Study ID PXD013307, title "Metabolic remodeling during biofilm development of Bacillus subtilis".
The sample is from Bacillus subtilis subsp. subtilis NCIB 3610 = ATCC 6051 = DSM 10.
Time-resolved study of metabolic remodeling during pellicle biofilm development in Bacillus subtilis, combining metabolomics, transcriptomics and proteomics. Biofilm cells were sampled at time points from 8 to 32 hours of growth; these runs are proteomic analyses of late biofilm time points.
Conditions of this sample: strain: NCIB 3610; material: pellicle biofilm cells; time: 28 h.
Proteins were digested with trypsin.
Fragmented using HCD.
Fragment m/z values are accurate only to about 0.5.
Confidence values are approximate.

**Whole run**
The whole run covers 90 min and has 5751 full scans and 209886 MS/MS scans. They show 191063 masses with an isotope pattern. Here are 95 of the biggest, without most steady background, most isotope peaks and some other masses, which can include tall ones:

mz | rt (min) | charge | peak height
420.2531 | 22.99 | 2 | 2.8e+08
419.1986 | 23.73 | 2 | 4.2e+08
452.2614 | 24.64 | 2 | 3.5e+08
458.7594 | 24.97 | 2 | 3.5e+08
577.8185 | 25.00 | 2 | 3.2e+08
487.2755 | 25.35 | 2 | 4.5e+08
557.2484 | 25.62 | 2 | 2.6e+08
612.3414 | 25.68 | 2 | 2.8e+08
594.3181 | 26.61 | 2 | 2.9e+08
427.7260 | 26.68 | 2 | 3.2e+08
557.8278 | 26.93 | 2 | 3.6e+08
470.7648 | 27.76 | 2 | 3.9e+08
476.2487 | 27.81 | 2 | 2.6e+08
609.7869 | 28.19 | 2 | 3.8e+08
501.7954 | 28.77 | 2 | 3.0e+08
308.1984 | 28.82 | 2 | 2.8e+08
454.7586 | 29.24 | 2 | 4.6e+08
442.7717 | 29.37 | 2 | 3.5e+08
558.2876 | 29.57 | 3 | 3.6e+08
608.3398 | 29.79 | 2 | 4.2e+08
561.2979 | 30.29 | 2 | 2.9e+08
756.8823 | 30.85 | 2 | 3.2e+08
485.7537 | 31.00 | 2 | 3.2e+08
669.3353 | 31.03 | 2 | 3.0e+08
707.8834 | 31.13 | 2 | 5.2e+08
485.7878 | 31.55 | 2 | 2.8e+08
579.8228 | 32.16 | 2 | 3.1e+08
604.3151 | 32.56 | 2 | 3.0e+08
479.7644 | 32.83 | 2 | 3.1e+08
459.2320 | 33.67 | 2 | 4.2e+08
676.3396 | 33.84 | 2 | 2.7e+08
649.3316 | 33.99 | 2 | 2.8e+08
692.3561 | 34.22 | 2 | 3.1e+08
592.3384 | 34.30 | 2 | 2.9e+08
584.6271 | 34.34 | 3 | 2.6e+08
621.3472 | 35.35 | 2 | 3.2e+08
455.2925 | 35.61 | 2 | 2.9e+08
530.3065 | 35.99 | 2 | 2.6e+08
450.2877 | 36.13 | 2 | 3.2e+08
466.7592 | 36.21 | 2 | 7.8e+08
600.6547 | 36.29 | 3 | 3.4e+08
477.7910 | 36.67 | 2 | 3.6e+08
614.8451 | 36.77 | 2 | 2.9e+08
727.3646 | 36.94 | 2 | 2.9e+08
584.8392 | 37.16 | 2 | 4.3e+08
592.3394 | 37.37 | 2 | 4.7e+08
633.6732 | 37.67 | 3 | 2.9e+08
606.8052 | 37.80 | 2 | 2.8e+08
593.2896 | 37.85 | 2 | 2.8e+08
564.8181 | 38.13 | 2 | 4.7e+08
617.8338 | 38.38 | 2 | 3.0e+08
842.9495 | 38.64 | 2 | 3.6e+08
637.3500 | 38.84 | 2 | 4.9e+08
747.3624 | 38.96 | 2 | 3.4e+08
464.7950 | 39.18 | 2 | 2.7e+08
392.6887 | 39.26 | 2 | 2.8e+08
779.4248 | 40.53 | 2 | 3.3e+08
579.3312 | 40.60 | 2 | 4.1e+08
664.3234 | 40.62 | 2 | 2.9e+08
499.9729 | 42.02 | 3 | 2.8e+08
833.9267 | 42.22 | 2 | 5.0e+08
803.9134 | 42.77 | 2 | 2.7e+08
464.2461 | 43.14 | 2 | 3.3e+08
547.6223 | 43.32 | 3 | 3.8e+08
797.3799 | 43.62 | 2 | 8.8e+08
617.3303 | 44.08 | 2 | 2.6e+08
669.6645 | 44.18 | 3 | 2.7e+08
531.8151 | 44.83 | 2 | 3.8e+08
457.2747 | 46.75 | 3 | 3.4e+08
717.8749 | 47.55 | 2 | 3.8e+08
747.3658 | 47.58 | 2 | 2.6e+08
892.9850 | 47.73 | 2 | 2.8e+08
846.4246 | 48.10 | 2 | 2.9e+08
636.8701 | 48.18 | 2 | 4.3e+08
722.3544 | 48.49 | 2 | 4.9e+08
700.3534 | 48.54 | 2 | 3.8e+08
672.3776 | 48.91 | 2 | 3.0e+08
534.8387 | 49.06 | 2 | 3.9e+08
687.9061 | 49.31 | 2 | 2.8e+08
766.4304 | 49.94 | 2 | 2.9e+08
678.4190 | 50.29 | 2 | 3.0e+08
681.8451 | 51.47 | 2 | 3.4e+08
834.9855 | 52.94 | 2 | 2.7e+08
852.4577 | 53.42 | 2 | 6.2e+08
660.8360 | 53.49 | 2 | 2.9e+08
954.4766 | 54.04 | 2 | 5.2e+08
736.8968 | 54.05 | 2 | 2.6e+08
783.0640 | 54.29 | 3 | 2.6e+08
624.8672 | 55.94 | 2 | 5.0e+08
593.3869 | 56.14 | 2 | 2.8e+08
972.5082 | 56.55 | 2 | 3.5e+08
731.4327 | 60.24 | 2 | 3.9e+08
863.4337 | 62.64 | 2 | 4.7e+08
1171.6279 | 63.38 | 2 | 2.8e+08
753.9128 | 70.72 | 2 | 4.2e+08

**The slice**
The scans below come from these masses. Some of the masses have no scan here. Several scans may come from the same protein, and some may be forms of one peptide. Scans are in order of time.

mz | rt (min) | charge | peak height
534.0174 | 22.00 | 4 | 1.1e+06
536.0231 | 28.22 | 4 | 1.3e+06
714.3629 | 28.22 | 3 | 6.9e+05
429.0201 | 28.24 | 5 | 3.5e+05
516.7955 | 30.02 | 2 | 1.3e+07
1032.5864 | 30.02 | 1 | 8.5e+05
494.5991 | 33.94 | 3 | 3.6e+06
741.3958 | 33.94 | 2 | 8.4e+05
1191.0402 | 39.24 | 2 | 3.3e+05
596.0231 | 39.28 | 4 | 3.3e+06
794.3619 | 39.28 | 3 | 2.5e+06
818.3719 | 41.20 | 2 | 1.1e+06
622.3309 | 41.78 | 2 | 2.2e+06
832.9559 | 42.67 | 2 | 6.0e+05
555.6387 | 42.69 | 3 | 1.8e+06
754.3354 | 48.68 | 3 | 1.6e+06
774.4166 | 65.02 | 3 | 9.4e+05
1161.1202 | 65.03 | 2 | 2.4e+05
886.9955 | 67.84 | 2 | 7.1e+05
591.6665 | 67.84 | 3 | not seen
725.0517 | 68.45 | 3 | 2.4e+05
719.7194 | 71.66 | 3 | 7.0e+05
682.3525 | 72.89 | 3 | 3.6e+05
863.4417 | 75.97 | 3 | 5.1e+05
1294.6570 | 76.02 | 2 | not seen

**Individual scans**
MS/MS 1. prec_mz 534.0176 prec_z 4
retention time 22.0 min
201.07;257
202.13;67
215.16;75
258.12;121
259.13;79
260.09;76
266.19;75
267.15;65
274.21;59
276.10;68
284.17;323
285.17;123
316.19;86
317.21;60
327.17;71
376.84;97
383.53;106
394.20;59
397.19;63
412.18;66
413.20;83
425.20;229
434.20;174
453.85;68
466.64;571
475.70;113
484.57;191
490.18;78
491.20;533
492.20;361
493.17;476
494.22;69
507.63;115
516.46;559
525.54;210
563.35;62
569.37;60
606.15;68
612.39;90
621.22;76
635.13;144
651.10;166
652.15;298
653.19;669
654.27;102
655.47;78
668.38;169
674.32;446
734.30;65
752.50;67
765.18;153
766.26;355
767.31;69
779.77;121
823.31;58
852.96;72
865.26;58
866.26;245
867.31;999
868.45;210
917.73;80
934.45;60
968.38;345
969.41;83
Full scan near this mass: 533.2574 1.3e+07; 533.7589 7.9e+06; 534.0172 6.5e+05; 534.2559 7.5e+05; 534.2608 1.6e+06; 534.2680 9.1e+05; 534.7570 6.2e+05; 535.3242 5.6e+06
Peak annotations:
- y2 +EK, 276.10
- y3 +H, 413.20
- y5 +HA, 621.22
- y6 +I, 734.30
- y8 +TV, 934.45
- y14 2+, 779.77
- y15 2+ +F, 852.96
- y16 2+ +E, 917.73
- y18 3+ +GE, 674.32
- b12 2+, 651.10
- y2-H2O, 258.12
Peptide: IGEEFGGRDHTTVIHAHEK - 99%

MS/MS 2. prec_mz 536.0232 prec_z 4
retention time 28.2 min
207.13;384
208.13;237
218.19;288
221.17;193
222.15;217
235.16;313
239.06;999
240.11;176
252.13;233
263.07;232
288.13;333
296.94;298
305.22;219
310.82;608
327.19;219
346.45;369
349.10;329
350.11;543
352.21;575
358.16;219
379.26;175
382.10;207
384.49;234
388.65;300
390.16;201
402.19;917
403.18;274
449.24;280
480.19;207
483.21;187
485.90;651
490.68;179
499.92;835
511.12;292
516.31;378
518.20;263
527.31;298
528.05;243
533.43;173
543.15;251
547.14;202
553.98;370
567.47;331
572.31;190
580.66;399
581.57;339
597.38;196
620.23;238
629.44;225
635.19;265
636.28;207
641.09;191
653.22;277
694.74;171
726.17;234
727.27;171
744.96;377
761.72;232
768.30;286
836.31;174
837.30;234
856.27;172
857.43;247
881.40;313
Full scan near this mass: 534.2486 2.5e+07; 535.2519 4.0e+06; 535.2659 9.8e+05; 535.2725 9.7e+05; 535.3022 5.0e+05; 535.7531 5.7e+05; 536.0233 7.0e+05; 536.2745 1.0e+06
Peak annotations:
- y2 +AK, 218.19
- y3 +S, 305.22
- y4 +P, 402.19
- y5 +N, 516.31
- y6 +H, 653.22
- y7 +D, 768.30
- y8 +I, 881.40
- y11 2+ +HYV, 641.09
- y13 2+ +IG, 726.17
- y15 3+ +HA, 553.98
- b2 +TH, 239.06
- b3 +L, 352.21
- b4 +M, 483.21
- b5 +H, 620.23
- b5 2+, 310.82
- b9 2+, 499.92
- b13 2+, 744.96
- y9 2+ or b9-H2O 2+, 490.68
- y10 2+ or b10-H2O 2+, 572.31
- y4 M+1, 403.18
Peptide: THLMHAIGHYVIDHNPSAK - 99%

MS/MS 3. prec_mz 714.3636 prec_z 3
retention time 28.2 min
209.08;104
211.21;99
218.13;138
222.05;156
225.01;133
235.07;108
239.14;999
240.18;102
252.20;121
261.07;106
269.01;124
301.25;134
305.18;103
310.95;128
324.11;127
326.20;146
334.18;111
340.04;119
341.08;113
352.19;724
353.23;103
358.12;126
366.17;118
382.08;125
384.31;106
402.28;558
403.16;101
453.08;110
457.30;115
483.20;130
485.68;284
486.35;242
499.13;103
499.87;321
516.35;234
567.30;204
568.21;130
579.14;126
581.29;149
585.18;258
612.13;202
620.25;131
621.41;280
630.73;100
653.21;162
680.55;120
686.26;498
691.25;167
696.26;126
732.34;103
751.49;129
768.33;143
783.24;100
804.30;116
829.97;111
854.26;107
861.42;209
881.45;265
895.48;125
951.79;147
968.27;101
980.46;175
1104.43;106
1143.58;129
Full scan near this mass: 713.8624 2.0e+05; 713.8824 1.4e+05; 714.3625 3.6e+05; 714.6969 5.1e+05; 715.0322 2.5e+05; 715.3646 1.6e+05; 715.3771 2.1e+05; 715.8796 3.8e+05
The same neutral mass as scan 2, in a different charge state and at about the same time. Shared peaks include scan 2's b9 2+, y2, y3, y4, y5, y6, y7 and y8.
Peak annotations:
- y2 +AK, 218.13
- y3 +S, 305.18
- y4 +P, 402.28
- y5 +N, 516.35
- y6 +H, 653.21
- y7 +D, 768.33
- y8 +I, 881.45
- y9 +V, 980.46
- y10 +Y, 1143.58
- y15 2+, 829.97
- y16 2+ +M, 895.48
- b2 +TH, 239.14
- b3 +L, 352.19
- b4 +M, 483.20
- b5 +H, 620.25
- b6 +A, 691.25
- b8 +IG, 861.42
- b9 2+ +H, 499.87
- b10 2+ +Y, 581.29
- b11 2+ +V, 630.73
- b3-H2O, 334.18
- a3, 324.11
- b3 M+1, 353.23
- y4 M+1, 403.16
Peptide: THLMHAIGHYVIDHNPSAK - 99%

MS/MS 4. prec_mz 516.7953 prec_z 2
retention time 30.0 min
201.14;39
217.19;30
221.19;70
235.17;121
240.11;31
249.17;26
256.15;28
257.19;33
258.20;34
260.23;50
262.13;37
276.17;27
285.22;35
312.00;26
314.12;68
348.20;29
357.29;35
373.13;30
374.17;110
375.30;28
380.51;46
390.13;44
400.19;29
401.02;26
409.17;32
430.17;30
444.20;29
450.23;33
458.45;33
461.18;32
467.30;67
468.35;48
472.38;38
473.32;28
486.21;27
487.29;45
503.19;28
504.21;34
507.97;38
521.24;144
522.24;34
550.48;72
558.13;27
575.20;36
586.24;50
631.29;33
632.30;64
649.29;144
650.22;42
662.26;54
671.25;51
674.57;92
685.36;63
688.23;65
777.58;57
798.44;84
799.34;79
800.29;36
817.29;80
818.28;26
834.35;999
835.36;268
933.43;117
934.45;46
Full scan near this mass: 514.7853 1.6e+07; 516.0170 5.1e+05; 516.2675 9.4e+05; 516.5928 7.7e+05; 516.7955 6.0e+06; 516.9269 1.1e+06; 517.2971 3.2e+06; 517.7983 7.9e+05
Peak annotations:
- y2 +IK, 260.23
- y3 +N, 374.17
- y4 +F, 521.24
- y5 +Q, 649.29
- y7 +GQ, 834.35
- y8 +V, 933.43
- b3 +VVG, 256.15
- y4-NH3, 504.21
- y5-NH3, 632.30
- y7-NH3, 817.29
- y3 M+1, 375.30
- y4 M+1, 522.24
- y5 M+1, 650.22
- y7-NH3 M+1, 818.28
- y7 M+1, 835.36
- y8 M+1, 934.45
Peptide: VVGQQFNIK - 99%

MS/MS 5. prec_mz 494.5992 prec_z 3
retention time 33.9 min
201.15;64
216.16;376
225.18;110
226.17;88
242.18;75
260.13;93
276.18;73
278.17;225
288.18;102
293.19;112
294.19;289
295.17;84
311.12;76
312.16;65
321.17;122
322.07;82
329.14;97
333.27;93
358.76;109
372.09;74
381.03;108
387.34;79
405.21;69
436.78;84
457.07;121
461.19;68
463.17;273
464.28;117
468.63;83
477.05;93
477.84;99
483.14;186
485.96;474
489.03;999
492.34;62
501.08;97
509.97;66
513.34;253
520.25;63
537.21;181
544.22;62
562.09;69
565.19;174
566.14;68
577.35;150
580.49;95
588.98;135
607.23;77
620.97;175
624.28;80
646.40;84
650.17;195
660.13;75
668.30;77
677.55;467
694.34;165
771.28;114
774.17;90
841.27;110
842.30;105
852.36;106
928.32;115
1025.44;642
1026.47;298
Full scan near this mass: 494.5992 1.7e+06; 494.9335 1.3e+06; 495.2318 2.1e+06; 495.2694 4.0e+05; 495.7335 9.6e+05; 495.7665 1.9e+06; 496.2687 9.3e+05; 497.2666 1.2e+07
Peak annotations:
- y2 +MK, 278.17
- y4 +TW, 565.19
- y5 +E, 694.34
- y6 +F, 841.27
- y7 +S, 928.32
- y8 +P, 1025.44
- y8 2+, 513.34
- y9 2+ +K, 577.35
- y10 2+ +S, 620.97
- y11 2+ +L, 677.55
- b2 +KL, 242.18
- b3 +S, 329.14
- b4 +K, 457.07
- b6 2+ +PS, 321.17
- b9 2+ +FET, 509.97
- y2-H2O, 260.13
- b2-NH3, 225.18
- b3-H2O, 311.12
- b5-NH3, 537.21
- y4 M+1, 566.14
- y8 M+1, 1026.47
Peptide: KLSKPSFETWMK - 99%

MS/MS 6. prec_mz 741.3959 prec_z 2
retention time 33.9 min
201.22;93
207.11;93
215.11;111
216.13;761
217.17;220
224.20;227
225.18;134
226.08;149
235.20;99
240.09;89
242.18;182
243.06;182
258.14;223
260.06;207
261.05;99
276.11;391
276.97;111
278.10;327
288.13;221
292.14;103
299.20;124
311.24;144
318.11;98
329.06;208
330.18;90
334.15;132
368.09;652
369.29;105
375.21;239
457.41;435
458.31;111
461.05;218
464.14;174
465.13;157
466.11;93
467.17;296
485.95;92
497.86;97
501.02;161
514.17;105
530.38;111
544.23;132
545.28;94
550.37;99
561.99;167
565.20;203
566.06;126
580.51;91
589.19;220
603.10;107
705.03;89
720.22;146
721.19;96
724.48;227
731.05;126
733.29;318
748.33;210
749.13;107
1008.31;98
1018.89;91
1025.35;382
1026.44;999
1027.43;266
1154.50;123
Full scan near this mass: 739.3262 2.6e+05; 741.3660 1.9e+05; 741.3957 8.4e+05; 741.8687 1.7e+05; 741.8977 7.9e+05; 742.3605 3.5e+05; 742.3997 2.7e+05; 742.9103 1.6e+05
The same neutral mass as scan 5, at another charge and at about the same time. The peaks in common include scan 5's b2, b3, b4, y2, y4 and y8.
Peak annotations:
- y2 +MK, 278.10
- y3 +W, 464.14
- y4 +T, 565.20
- y8, 1025.35
- b2 +KL, 242.18
- b3 +S, 329.06
- b4 +K, 457.41
- y2-H2O, 260.06
- b2-H2O, 224.20
- b3-H2O, 311.24
- parent-NH3 2+, 733.29
- b4 M+1, 458.31
Peptide: KLSKPSFETWMK - 99%

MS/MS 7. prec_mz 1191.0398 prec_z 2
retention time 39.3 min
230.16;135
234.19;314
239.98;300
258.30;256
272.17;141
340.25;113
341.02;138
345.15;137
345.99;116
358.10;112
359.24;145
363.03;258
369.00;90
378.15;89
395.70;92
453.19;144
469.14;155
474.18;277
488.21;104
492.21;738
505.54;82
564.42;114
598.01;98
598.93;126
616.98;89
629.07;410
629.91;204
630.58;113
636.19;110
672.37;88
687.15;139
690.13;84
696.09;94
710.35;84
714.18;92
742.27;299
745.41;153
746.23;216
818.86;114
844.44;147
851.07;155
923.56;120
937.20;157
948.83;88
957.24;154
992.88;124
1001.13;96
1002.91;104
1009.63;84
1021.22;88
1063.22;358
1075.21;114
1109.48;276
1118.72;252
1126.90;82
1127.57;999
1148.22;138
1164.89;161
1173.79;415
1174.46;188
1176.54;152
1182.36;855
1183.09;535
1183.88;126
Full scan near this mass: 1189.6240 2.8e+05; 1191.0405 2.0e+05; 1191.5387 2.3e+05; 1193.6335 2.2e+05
Peak annotations:
- y2 +SK, 234.19
- y3 +E, 363.03
- y4 +E, 492.21
- y5 +H, 629.07
- y6 +L, 742.27
- y13 2+, 818.86
- b3 +EQT, 359.24
- b9, 1176.54
- y3-H2O, 345.15
- y4-H2O, 474.18
- b2-H2O, 239.98
- b3-H2O, 341.02
- b4-H2O, 469.14
- a2, 230.16
- b6 or y12 2+, 745.41
- parent-H2O 2+, 1182.36
- y5 M+1, 629.91
Peptide: EQTQEEFFHTFNTLHEESK - 99%

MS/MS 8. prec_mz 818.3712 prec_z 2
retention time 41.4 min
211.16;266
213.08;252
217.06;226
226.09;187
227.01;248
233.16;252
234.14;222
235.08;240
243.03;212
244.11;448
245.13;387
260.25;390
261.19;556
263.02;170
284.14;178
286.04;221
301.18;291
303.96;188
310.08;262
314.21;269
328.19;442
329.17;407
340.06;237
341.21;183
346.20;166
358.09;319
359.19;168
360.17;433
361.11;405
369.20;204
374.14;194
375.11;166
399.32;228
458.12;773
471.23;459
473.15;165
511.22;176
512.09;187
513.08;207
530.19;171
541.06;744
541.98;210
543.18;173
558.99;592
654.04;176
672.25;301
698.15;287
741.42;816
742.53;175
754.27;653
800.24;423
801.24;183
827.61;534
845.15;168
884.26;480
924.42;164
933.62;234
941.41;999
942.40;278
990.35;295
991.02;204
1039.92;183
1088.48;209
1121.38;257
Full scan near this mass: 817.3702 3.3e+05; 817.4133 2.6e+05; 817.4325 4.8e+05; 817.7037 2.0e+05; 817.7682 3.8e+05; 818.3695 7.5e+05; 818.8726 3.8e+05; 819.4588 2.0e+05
Peak annotations:
- y2 +PK, 244.11
- y3 +N, 358.09
- y4 +L, 471.23
- y8, 941.41
- y9 +F, 1088.48
- y13 2+, 754.27
- b3 +EDT, 346.20
- y2-H2O, 226.09
- y3-H2O, 340.06
- y8-NH3, 924.42
- b2-H2O, 227.01
- b5-H2O, 530.19
- a2, 217.06
- y8 M+1, 942.40
Peptide: EDTSDFPQNMLNPK - 99%

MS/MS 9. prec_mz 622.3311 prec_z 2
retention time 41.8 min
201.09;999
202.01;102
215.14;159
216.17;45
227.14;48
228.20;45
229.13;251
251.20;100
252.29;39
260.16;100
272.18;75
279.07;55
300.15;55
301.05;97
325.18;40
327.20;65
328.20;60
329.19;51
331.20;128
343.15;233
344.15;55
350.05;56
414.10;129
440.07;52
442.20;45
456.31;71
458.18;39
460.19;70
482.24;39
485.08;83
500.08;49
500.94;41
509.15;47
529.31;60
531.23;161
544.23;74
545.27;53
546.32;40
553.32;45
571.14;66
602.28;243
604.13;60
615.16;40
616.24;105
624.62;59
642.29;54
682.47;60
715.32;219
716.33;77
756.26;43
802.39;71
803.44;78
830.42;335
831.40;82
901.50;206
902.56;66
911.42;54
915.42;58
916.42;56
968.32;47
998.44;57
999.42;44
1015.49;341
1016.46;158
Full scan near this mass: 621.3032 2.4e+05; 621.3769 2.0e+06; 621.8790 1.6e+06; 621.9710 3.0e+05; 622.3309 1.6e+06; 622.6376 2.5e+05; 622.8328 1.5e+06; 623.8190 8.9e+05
Peak annotations:
- y2 +LK, 260.16
- y3 +A, 331.20
- y4 +E, 460.19
- y5 +A, 531.23
- y6 +A, 602.28
- y7 +L, 715.32
- y8 +D, 830.42
- y9 +A, 901.50
- y10 +N, 1015.49
- b2 +DI, 229.13
- b3 +N, 343.15
- b4 +A, 414.10
- b5 +D, 529.31
- b6 +L, 642.29
- y10-NH3, 998.44
- b3-H2O, 325.18
- a2, 201.09
- y7 M+1, 716.33
- y8 M+1, 831.40
- y9 M+1, 902.56
- y10-NH3 M+1, 999.42
- y10 M+1, 1016.46
Peptide: DINADLAAEALK - 99%

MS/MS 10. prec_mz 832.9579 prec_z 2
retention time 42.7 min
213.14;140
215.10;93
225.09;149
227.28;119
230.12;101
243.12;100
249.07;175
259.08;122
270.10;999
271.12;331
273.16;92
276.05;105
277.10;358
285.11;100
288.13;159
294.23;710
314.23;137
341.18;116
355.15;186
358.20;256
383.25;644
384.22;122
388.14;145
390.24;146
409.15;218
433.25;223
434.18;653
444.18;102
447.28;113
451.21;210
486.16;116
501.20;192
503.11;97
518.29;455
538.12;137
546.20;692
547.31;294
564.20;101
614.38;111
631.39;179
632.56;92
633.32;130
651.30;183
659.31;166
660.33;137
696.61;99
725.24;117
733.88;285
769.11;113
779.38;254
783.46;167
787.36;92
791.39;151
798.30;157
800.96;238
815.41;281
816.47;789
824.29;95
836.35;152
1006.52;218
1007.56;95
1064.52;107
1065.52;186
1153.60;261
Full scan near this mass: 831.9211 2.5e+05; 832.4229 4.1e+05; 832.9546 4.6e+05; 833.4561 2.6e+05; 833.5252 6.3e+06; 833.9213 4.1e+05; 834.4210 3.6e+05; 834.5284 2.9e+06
Peak annotations:
- y2 +FK, 294.23
- y3 +D, 409.15
- y4 +E, 538.12
- y5 +L, 651.30
- y6 +K, 779.38
- y8 +NI, 1006.52
- y9 +F, 1153.60
- y12 2+ +GQQ, 733.88
- y13 2+ +V, 783.46
- b4, 384.22
- b6 +QF, 659.31
- y2-NH3, 277.10
- y5-H2O, 633.32
- a6, 631.39
- y8 M+1, 1007.56
Peptide: VVGQQFNIKLEDFK - 99%

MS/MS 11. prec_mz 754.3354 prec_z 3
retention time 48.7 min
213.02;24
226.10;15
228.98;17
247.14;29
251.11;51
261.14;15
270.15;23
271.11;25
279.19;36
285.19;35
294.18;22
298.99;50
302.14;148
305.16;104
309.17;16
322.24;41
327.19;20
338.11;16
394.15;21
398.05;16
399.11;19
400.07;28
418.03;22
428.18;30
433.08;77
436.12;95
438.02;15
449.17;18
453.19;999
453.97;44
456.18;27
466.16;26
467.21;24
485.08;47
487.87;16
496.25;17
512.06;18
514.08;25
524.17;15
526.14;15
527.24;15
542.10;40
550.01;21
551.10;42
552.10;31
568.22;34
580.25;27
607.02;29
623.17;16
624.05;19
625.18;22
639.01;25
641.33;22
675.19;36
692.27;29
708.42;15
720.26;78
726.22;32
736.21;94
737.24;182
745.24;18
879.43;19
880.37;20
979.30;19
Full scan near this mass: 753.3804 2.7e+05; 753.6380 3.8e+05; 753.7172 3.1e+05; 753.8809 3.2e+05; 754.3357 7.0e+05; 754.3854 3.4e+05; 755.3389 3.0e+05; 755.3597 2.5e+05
Peak annotations: -
Peptide: unknown

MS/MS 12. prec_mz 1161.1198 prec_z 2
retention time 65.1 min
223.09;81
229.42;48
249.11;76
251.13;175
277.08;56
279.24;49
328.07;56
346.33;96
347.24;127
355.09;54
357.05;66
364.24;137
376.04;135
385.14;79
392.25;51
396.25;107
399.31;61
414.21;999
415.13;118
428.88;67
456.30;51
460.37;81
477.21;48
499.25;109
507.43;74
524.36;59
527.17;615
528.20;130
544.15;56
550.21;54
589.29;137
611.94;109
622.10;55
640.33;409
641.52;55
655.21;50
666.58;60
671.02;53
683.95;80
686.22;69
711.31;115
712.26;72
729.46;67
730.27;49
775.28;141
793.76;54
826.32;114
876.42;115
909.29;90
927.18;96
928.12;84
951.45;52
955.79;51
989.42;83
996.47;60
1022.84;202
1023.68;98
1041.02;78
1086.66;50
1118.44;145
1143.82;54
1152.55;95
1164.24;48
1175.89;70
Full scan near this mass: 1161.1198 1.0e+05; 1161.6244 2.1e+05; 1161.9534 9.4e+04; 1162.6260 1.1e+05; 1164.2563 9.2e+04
Peak annotations:
- y3 +SIK, 347.24
- y4 +L, 460.37
- y5 +E, 589.29
- y7 +GE, 775.28
- y8 +T, 876.42
- y9 +L, 989.42
- y10 +E, 1118.44
- b2 +YL, 277.08
- b3 +H, 414.21
- b4 +L, 527.17
- b5 +I, 640.33
- b6 +A, 711.31
- b7 +D, 826.32
- b3-H2O, 396.25
- b8-H2O, 909.29
- a2, 249.11
- a4, 499.25
- b3 M+1, 415.13
- b4 M+1, 528.20
- b5 M+1, 641.52
Peptide: YLHLIADTIYELTGEELSIK - 99%

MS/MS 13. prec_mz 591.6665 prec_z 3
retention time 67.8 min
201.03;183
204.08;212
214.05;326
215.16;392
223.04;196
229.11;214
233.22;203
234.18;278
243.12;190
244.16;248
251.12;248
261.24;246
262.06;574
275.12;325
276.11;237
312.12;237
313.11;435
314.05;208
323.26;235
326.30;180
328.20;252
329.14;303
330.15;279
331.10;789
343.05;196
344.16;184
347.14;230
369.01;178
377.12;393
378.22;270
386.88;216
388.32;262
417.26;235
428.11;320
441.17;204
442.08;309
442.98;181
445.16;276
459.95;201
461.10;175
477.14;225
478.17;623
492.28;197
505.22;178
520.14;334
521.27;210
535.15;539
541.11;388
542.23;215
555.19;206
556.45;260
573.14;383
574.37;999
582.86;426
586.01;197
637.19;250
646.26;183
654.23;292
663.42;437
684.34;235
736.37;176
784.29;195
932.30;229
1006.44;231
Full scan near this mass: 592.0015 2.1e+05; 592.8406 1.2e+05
Peak annotations:
- y2 +GK, 204.08
- y3 +A, 275.12
- y4 +L, 388.32
- y5 +F, 535.15
- y6 +Q, 663.42
- y9 +DDI, 1006.44
- b2 +NV, 214.05
- b3 +D, 329.14
- b4 +V, 428.11
- b5 +L, 541.11
- b6 +L, 654.23
- b8 2+ +ID, 442.08
- y6-NH3, 646.26
- b3-NH3, 312.12
Peptide: NVDVLLIDDIQFLAGK - 99%

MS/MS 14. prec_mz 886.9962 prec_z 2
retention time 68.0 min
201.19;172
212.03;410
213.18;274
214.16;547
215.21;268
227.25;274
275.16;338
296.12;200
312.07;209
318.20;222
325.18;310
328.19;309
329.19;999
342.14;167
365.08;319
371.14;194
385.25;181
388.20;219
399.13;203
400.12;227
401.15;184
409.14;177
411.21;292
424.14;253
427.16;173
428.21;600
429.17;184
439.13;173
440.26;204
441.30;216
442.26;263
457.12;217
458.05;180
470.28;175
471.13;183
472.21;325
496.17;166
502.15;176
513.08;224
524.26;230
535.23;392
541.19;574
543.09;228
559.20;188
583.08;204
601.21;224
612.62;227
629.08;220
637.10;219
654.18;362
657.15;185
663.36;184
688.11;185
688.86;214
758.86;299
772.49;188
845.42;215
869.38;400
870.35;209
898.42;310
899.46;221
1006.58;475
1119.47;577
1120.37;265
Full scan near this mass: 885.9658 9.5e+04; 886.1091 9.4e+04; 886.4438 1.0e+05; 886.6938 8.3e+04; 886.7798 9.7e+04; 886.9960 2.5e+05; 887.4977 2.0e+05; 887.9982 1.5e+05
Same neutral mass as scan 13, at another charge and at about the same time. The peaks in common include scan 13's b4, b5, b6, y3, y4, y5, y6 and y9.
Peak annotations:
- y3 +AGK, 275.16
- y4 +L, 388.20
- y5 +F, 535.23
- y6 +Q, 663.36
- y9 +DDI, 1006.58
- y10 +I, 1119.47
- b2 +NV, 214.16
- b3 +D, 329.19
- b4 +V, 428.21
- b5 +L, 541.19
- b6 +L, 654.18
- y4-NH3, 371.14
- b3-NH3, 312.07
- b4-NH3, 411.21
- b5-NH3, 524.26
- a4, 400.12
- b4 M+1, 429.17
- y10 M+1, 1120.37
Peptide: NVDVLLIDDIQFLAGK - 99%

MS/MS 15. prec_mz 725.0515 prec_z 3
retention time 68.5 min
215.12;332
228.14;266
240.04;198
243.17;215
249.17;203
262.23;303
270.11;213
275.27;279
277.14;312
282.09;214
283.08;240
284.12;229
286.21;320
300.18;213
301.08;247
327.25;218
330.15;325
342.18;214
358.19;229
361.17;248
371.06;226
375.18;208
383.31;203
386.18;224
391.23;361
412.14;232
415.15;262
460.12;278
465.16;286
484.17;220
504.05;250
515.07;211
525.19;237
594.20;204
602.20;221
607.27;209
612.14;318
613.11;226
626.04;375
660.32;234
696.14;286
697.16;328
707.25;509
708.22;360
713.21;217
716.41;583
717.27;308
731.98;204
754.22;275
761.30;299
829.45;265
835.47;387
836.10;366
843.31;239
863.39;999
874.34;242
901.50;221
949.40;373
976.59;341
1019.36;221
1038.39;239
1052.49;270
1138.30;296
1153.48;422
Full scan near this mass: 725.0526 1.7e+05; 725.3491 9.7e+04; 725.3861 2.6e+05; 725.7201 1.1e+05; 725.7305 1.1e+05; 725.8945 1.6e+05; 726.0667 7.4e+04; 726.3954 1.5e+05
Peak annotations:
- y2 +KK, 275.27
- y6, 716.41
- y9 2+ +QAL, 515.07
- y14 2+, 835.47
- y16 2+ +NI, 949.40
- b2 +M[Oxidation]E, 277.14
- b3 +N, 391.23
- a2, 249.17
- y6 M+1, 717.27
Peptide: M[Oxidation]ENILDLWNQALAQIEKK - 90%

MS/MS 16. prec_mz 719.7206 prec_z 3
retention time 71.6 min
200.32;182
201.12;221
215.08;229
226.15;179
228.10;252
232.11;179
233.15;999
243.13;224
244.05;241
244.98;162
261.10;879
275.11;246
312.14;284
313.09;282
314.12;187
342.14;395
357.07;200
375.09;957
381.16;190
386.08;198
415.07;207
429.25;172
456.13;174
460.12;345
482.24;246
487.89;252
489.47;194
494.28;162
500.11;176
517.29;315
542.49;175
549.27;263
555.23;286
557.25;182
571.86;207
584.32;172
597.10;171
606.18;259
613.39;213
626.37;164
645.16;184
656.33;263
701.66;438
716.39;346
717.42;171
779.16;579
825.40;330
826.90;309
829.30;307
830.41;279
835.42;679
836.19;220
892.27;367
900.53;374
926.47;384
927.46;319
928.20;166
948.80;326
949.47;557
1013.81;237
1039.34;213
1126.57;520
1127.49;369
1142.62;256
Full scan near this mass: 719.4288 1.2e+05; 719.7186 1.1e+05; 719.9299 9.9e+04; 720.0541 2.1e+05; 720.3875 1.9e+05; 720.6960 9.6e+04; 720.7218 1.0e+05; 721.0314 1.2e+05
Relative to scan 15, this peptide measures about 15.99 Da lighter. Shared peaks include scan 15's y2, y6, y14 2+ and y16 2+. Moved by the same mass: scan 15's b2 to 261.10, b3 to 375.09.
Peak annotations:
- y2 +KK, 275.11
- y4 +IE, 517.29
- y6 +AQ, 716.39
- y8 +AL, 900.53
- y10 +NQ, 1142.62
- y10 2+, 571.86
- y13 2+ +DLW, 779.16
- y14 2+ +L, 835.42
- y15 2+ +I, 892.27
- y16 2+ +N, 949.47
- y17 2+ +E, 1013.81
- b2 +ME, 261.10
- b3 +N, 375.09
- b7, 829.30
- b2-H2O, 243.13
- b3-H2O, 357.07
- a2, 233.15
- y6 M+1, 717.42
Peptide: MENILDLWNQALAQIEKK - 99%

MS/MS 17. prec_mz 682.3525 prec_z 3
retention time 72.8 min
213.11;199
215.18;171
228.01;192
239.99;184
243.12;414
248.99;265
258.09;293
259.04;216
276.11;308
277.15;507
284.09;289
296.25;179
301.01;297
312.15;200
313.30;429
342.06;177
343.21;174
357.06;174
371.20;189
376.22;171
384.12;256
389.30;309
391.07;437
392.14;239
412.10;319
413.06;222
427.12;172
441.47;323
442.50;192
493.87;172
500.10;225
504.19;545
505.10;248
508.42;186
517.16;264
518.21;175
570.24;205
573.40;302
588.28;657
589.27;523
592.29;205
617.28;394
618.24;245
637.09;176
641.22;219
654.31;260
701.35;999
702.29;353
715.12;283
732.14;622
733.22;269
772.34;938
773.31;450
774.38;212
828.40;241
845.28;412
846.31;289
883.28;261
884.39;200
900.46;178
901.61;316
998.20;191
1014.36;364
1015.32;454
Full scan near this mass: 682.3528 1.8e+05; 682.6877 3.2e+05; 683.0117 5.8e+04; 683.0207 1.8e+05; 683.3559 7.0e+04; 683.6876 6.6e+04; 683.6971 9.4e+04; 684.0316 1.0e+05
Against scan 15, this peptide measures about 128.10 Da lighter. Recurring here: scan 15's b2 and b3. Moved by the same mass: scan 15's y6 to 588.28 (y5 here).
Peak annotations:
- y2 +EK, 276.11
- y3 +I, 389.30
- y4 +Q, 517.16
- y5 +A, 588.28
- y6 +L, 701.35
- y7 +A, 772.34
- y8 +Q, 900.46
- y9 +N, 1014.36
- y12 2+ +DLW, 715.12
- b2 +M[Oxidation]E, 277.15
- b3 +N, 391.07
- b4 +I, 504.19
- b5 +L, 617.28
- b6 +D, 732.14
- b7 +L, 845.28
- b9 2+ +WN, 573.40
- y2-H2O, 258.09
- y3-H2O, 371.20
- y5-H2O, 570.24
- a2, 248.99
- y14 2+ or b7-NH3, 828.40
- b4 M+1, 505.10
- y6 M+1, 702.29
- b6 M+1, 733.22
- y7 M+1, 773.31
- b7 M+1, 846.31
Peptide: M[Oxidation]ENILDLWNQALAQIEK - 99%

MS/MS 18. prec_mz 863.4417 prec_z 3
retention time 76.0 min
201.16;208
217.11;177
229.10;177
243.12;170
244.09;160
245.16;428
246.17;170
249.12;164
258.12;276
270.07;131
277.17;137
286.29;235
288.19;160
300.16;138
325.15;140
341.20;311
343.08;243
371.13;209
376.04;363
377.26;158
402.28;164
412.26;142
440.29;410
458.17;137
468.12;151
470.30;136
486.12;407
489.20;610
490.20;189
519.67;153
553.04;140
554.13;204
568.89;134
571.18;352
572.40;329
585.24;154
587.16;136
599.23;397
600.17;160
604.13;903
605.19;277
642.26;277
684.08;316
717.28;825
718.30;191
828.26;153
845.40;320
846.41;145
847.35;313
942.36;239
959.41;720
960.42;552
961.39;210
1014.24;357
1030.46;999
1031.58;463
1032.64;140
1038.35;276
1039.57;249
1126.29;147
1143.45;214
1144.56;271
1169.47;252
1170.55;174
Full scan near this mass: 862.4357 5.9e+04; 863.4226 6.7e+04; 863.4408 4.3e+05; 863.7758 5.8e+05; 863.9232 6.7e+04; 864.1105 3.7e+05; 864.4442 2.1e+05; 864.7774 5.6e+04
Peak annotations:
- y2 +IR, 288.19
- y3 +N, 402.28
- y4 +S, 489.20
- y4 2+, 245.16
- y5 +D, 604.13
- y6 +I, 717.28
- y7 +Q, 845.40
- y8 +N, 959.41
- y9 +A, 1030.46
- y10 +I, 1143.45
- b3 +AEG, 258.12
- b4 +L, 371.13
- b5 +D, 486.12
- b6 +I, 599.23
- b10, 1038.35
- b11 +M, 1169.47
- b11 2+, 585.24
- b12 2+ +L, 642.26
- y2-H2O, 270.07
- y5-NH3, 587.16
- y8-NH3, 942.36
- b5-H2O, 468.12
- a4, 343.08
- a5, 458.17
- y4 M+1, 490.20
- b6 M+1, 600.17
- y5 M+1, 605.19
- y6 M+1, 718.30
- y7 M+1, 846.41
- y8 M+1, 960.42
- y9 M+1, 1031.58
- b11 M+1, 1170.55
Peptide: AEGLDIPNEVMLYIANQIDSNIR - 99%

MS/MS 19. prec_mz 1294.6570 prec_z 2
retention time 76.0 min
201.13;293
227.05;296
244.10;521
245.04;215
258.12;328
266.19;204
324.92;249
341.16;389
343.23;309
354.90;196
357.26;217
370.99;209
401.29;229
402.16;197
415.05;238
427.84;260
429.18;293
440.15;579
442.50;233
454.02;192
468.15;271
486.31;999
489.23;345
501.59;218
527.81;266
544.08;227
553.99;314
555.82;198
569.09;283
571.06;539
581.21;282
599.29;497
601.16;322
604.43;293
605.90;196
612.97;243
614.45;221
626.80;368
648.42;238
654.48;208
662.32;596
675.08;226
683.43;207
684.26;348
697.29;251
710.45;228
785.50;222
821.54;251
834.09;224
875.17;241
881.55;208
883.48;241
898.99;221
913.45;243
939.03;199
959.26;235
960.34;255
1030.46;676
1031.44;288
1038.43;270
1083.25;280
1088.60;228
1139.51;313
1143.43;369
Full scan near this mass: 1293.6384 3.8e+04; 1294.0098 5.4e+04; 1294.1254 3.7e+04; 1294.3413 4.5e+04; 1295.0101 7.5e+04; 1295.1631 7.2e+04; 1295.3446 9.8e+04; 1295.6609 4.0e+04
The same neutral mass as scan 18, in a different charge state and at about the same time. The peaks in common include scan 18's b5, b6, b10, y4, y5, y8, y9 and y10.
Peak annotations:
- y4, 489.23
- y5 +D, 604.43
- y8 +NQI, 959.26
- y9 +A, 1030.46
- y10 +I, 1143.43
- y12 2+ +LY, 710.45
- b2 +AE, 201.13
- b3 +G, 258.12
- b4 +L, 370.99
- b5 +D, 486.31
- b6 +I, 599.29
- b10, 1038.43
- b5-H2O, 468.15
- b6-H2O, 581.21
- a4, 343.23
- y9 M+1, 1031.44
Peptide: AEGLDIPNEVMLYIANQIDSNIR - 99%

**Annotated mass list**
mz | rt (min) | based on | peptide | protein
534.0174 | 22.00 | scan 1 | IGEEFGGRDHTTVIHAHEK | dnaA
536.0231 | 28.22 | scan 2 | THLMHAIGHYVIDHNPSAK | dnaA
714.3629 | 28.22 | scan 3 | THLMHAIGHYVIDHNPSAK | dnaA
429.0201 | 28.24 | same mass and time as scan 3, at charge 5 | THLMHAIGHYVIDHNPSAK | dnaA
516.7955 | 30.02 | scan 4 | VVGQQFNIK | dnaA
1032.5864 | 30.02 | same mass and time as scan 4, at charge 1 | VVGQQFNIK | dnaA
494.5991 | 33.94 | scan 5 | KLSKPSFETWMK | dnaA
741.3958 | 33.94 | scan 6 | KLSKPSFETWMK | dnaA
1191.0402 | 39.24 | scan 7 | EQTQEEFFHTFNTLHEESK | dnaA
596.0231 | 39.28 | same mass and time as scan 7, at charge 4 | EQTQEEFFHTFNTLHEESK | dnaA
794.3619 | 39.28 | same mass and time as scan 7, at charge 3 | EQTQEEFFHTFNTLHEESK | dnaA
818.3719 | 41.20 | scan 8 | EDTSDFPQNMLNPK | dnaA
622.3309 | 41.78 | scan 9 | DINADLAAEALK | dnaA
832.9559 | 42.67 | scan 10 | VVGQQFNIKLEDFK | dnaA
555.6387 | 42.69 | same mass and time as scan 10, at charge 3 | VVGQQFNIKLEDFK | dnaA
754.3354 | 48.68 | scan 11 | unlabelled | -
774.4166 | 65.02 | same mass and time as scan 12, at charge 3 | YLHLIADTIYELTGEELSIK | dnaA
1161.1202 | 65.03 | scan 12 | YLHLIADTIYELTGEELSIK | dnaA
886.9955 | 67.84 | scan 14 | NVDVLLIDDIQFLAGK | dnaA
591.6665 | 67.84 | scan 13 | NVDVLLIDDIQFLAGK | dnaA
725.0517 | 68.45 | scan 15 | M[Oxidation]ENILDLWNQALAQIEKK | dnaA
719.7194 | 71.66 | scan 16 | MENILDLWNQALAQIEKK | dnaA
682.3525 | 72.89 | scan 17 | M[Oxidation]ENILDLWNQALAQIEK | dnaA
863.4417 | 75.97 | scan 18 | AEGLDIPNEVMLYIANQIDSNIR | dnaA
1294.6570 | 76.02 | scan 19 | AEGLDIPNEVMLYIANQIDSNIR | dnaA

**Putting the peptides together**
- Scans 1, 2, 3, 4, 5, 6, 7, 8, 9, 10, 12, 13, 14, 15, 16, 17, 18 and 19: 13 peptides of Chromosomal replication initiator protein DnaA (dnaA, P05648). These scans cover residues 1-29, 58-77, 101-114, 158-176, 207-241, 291-313, 332-343, 362-375 and 405-423 of its 446 residues.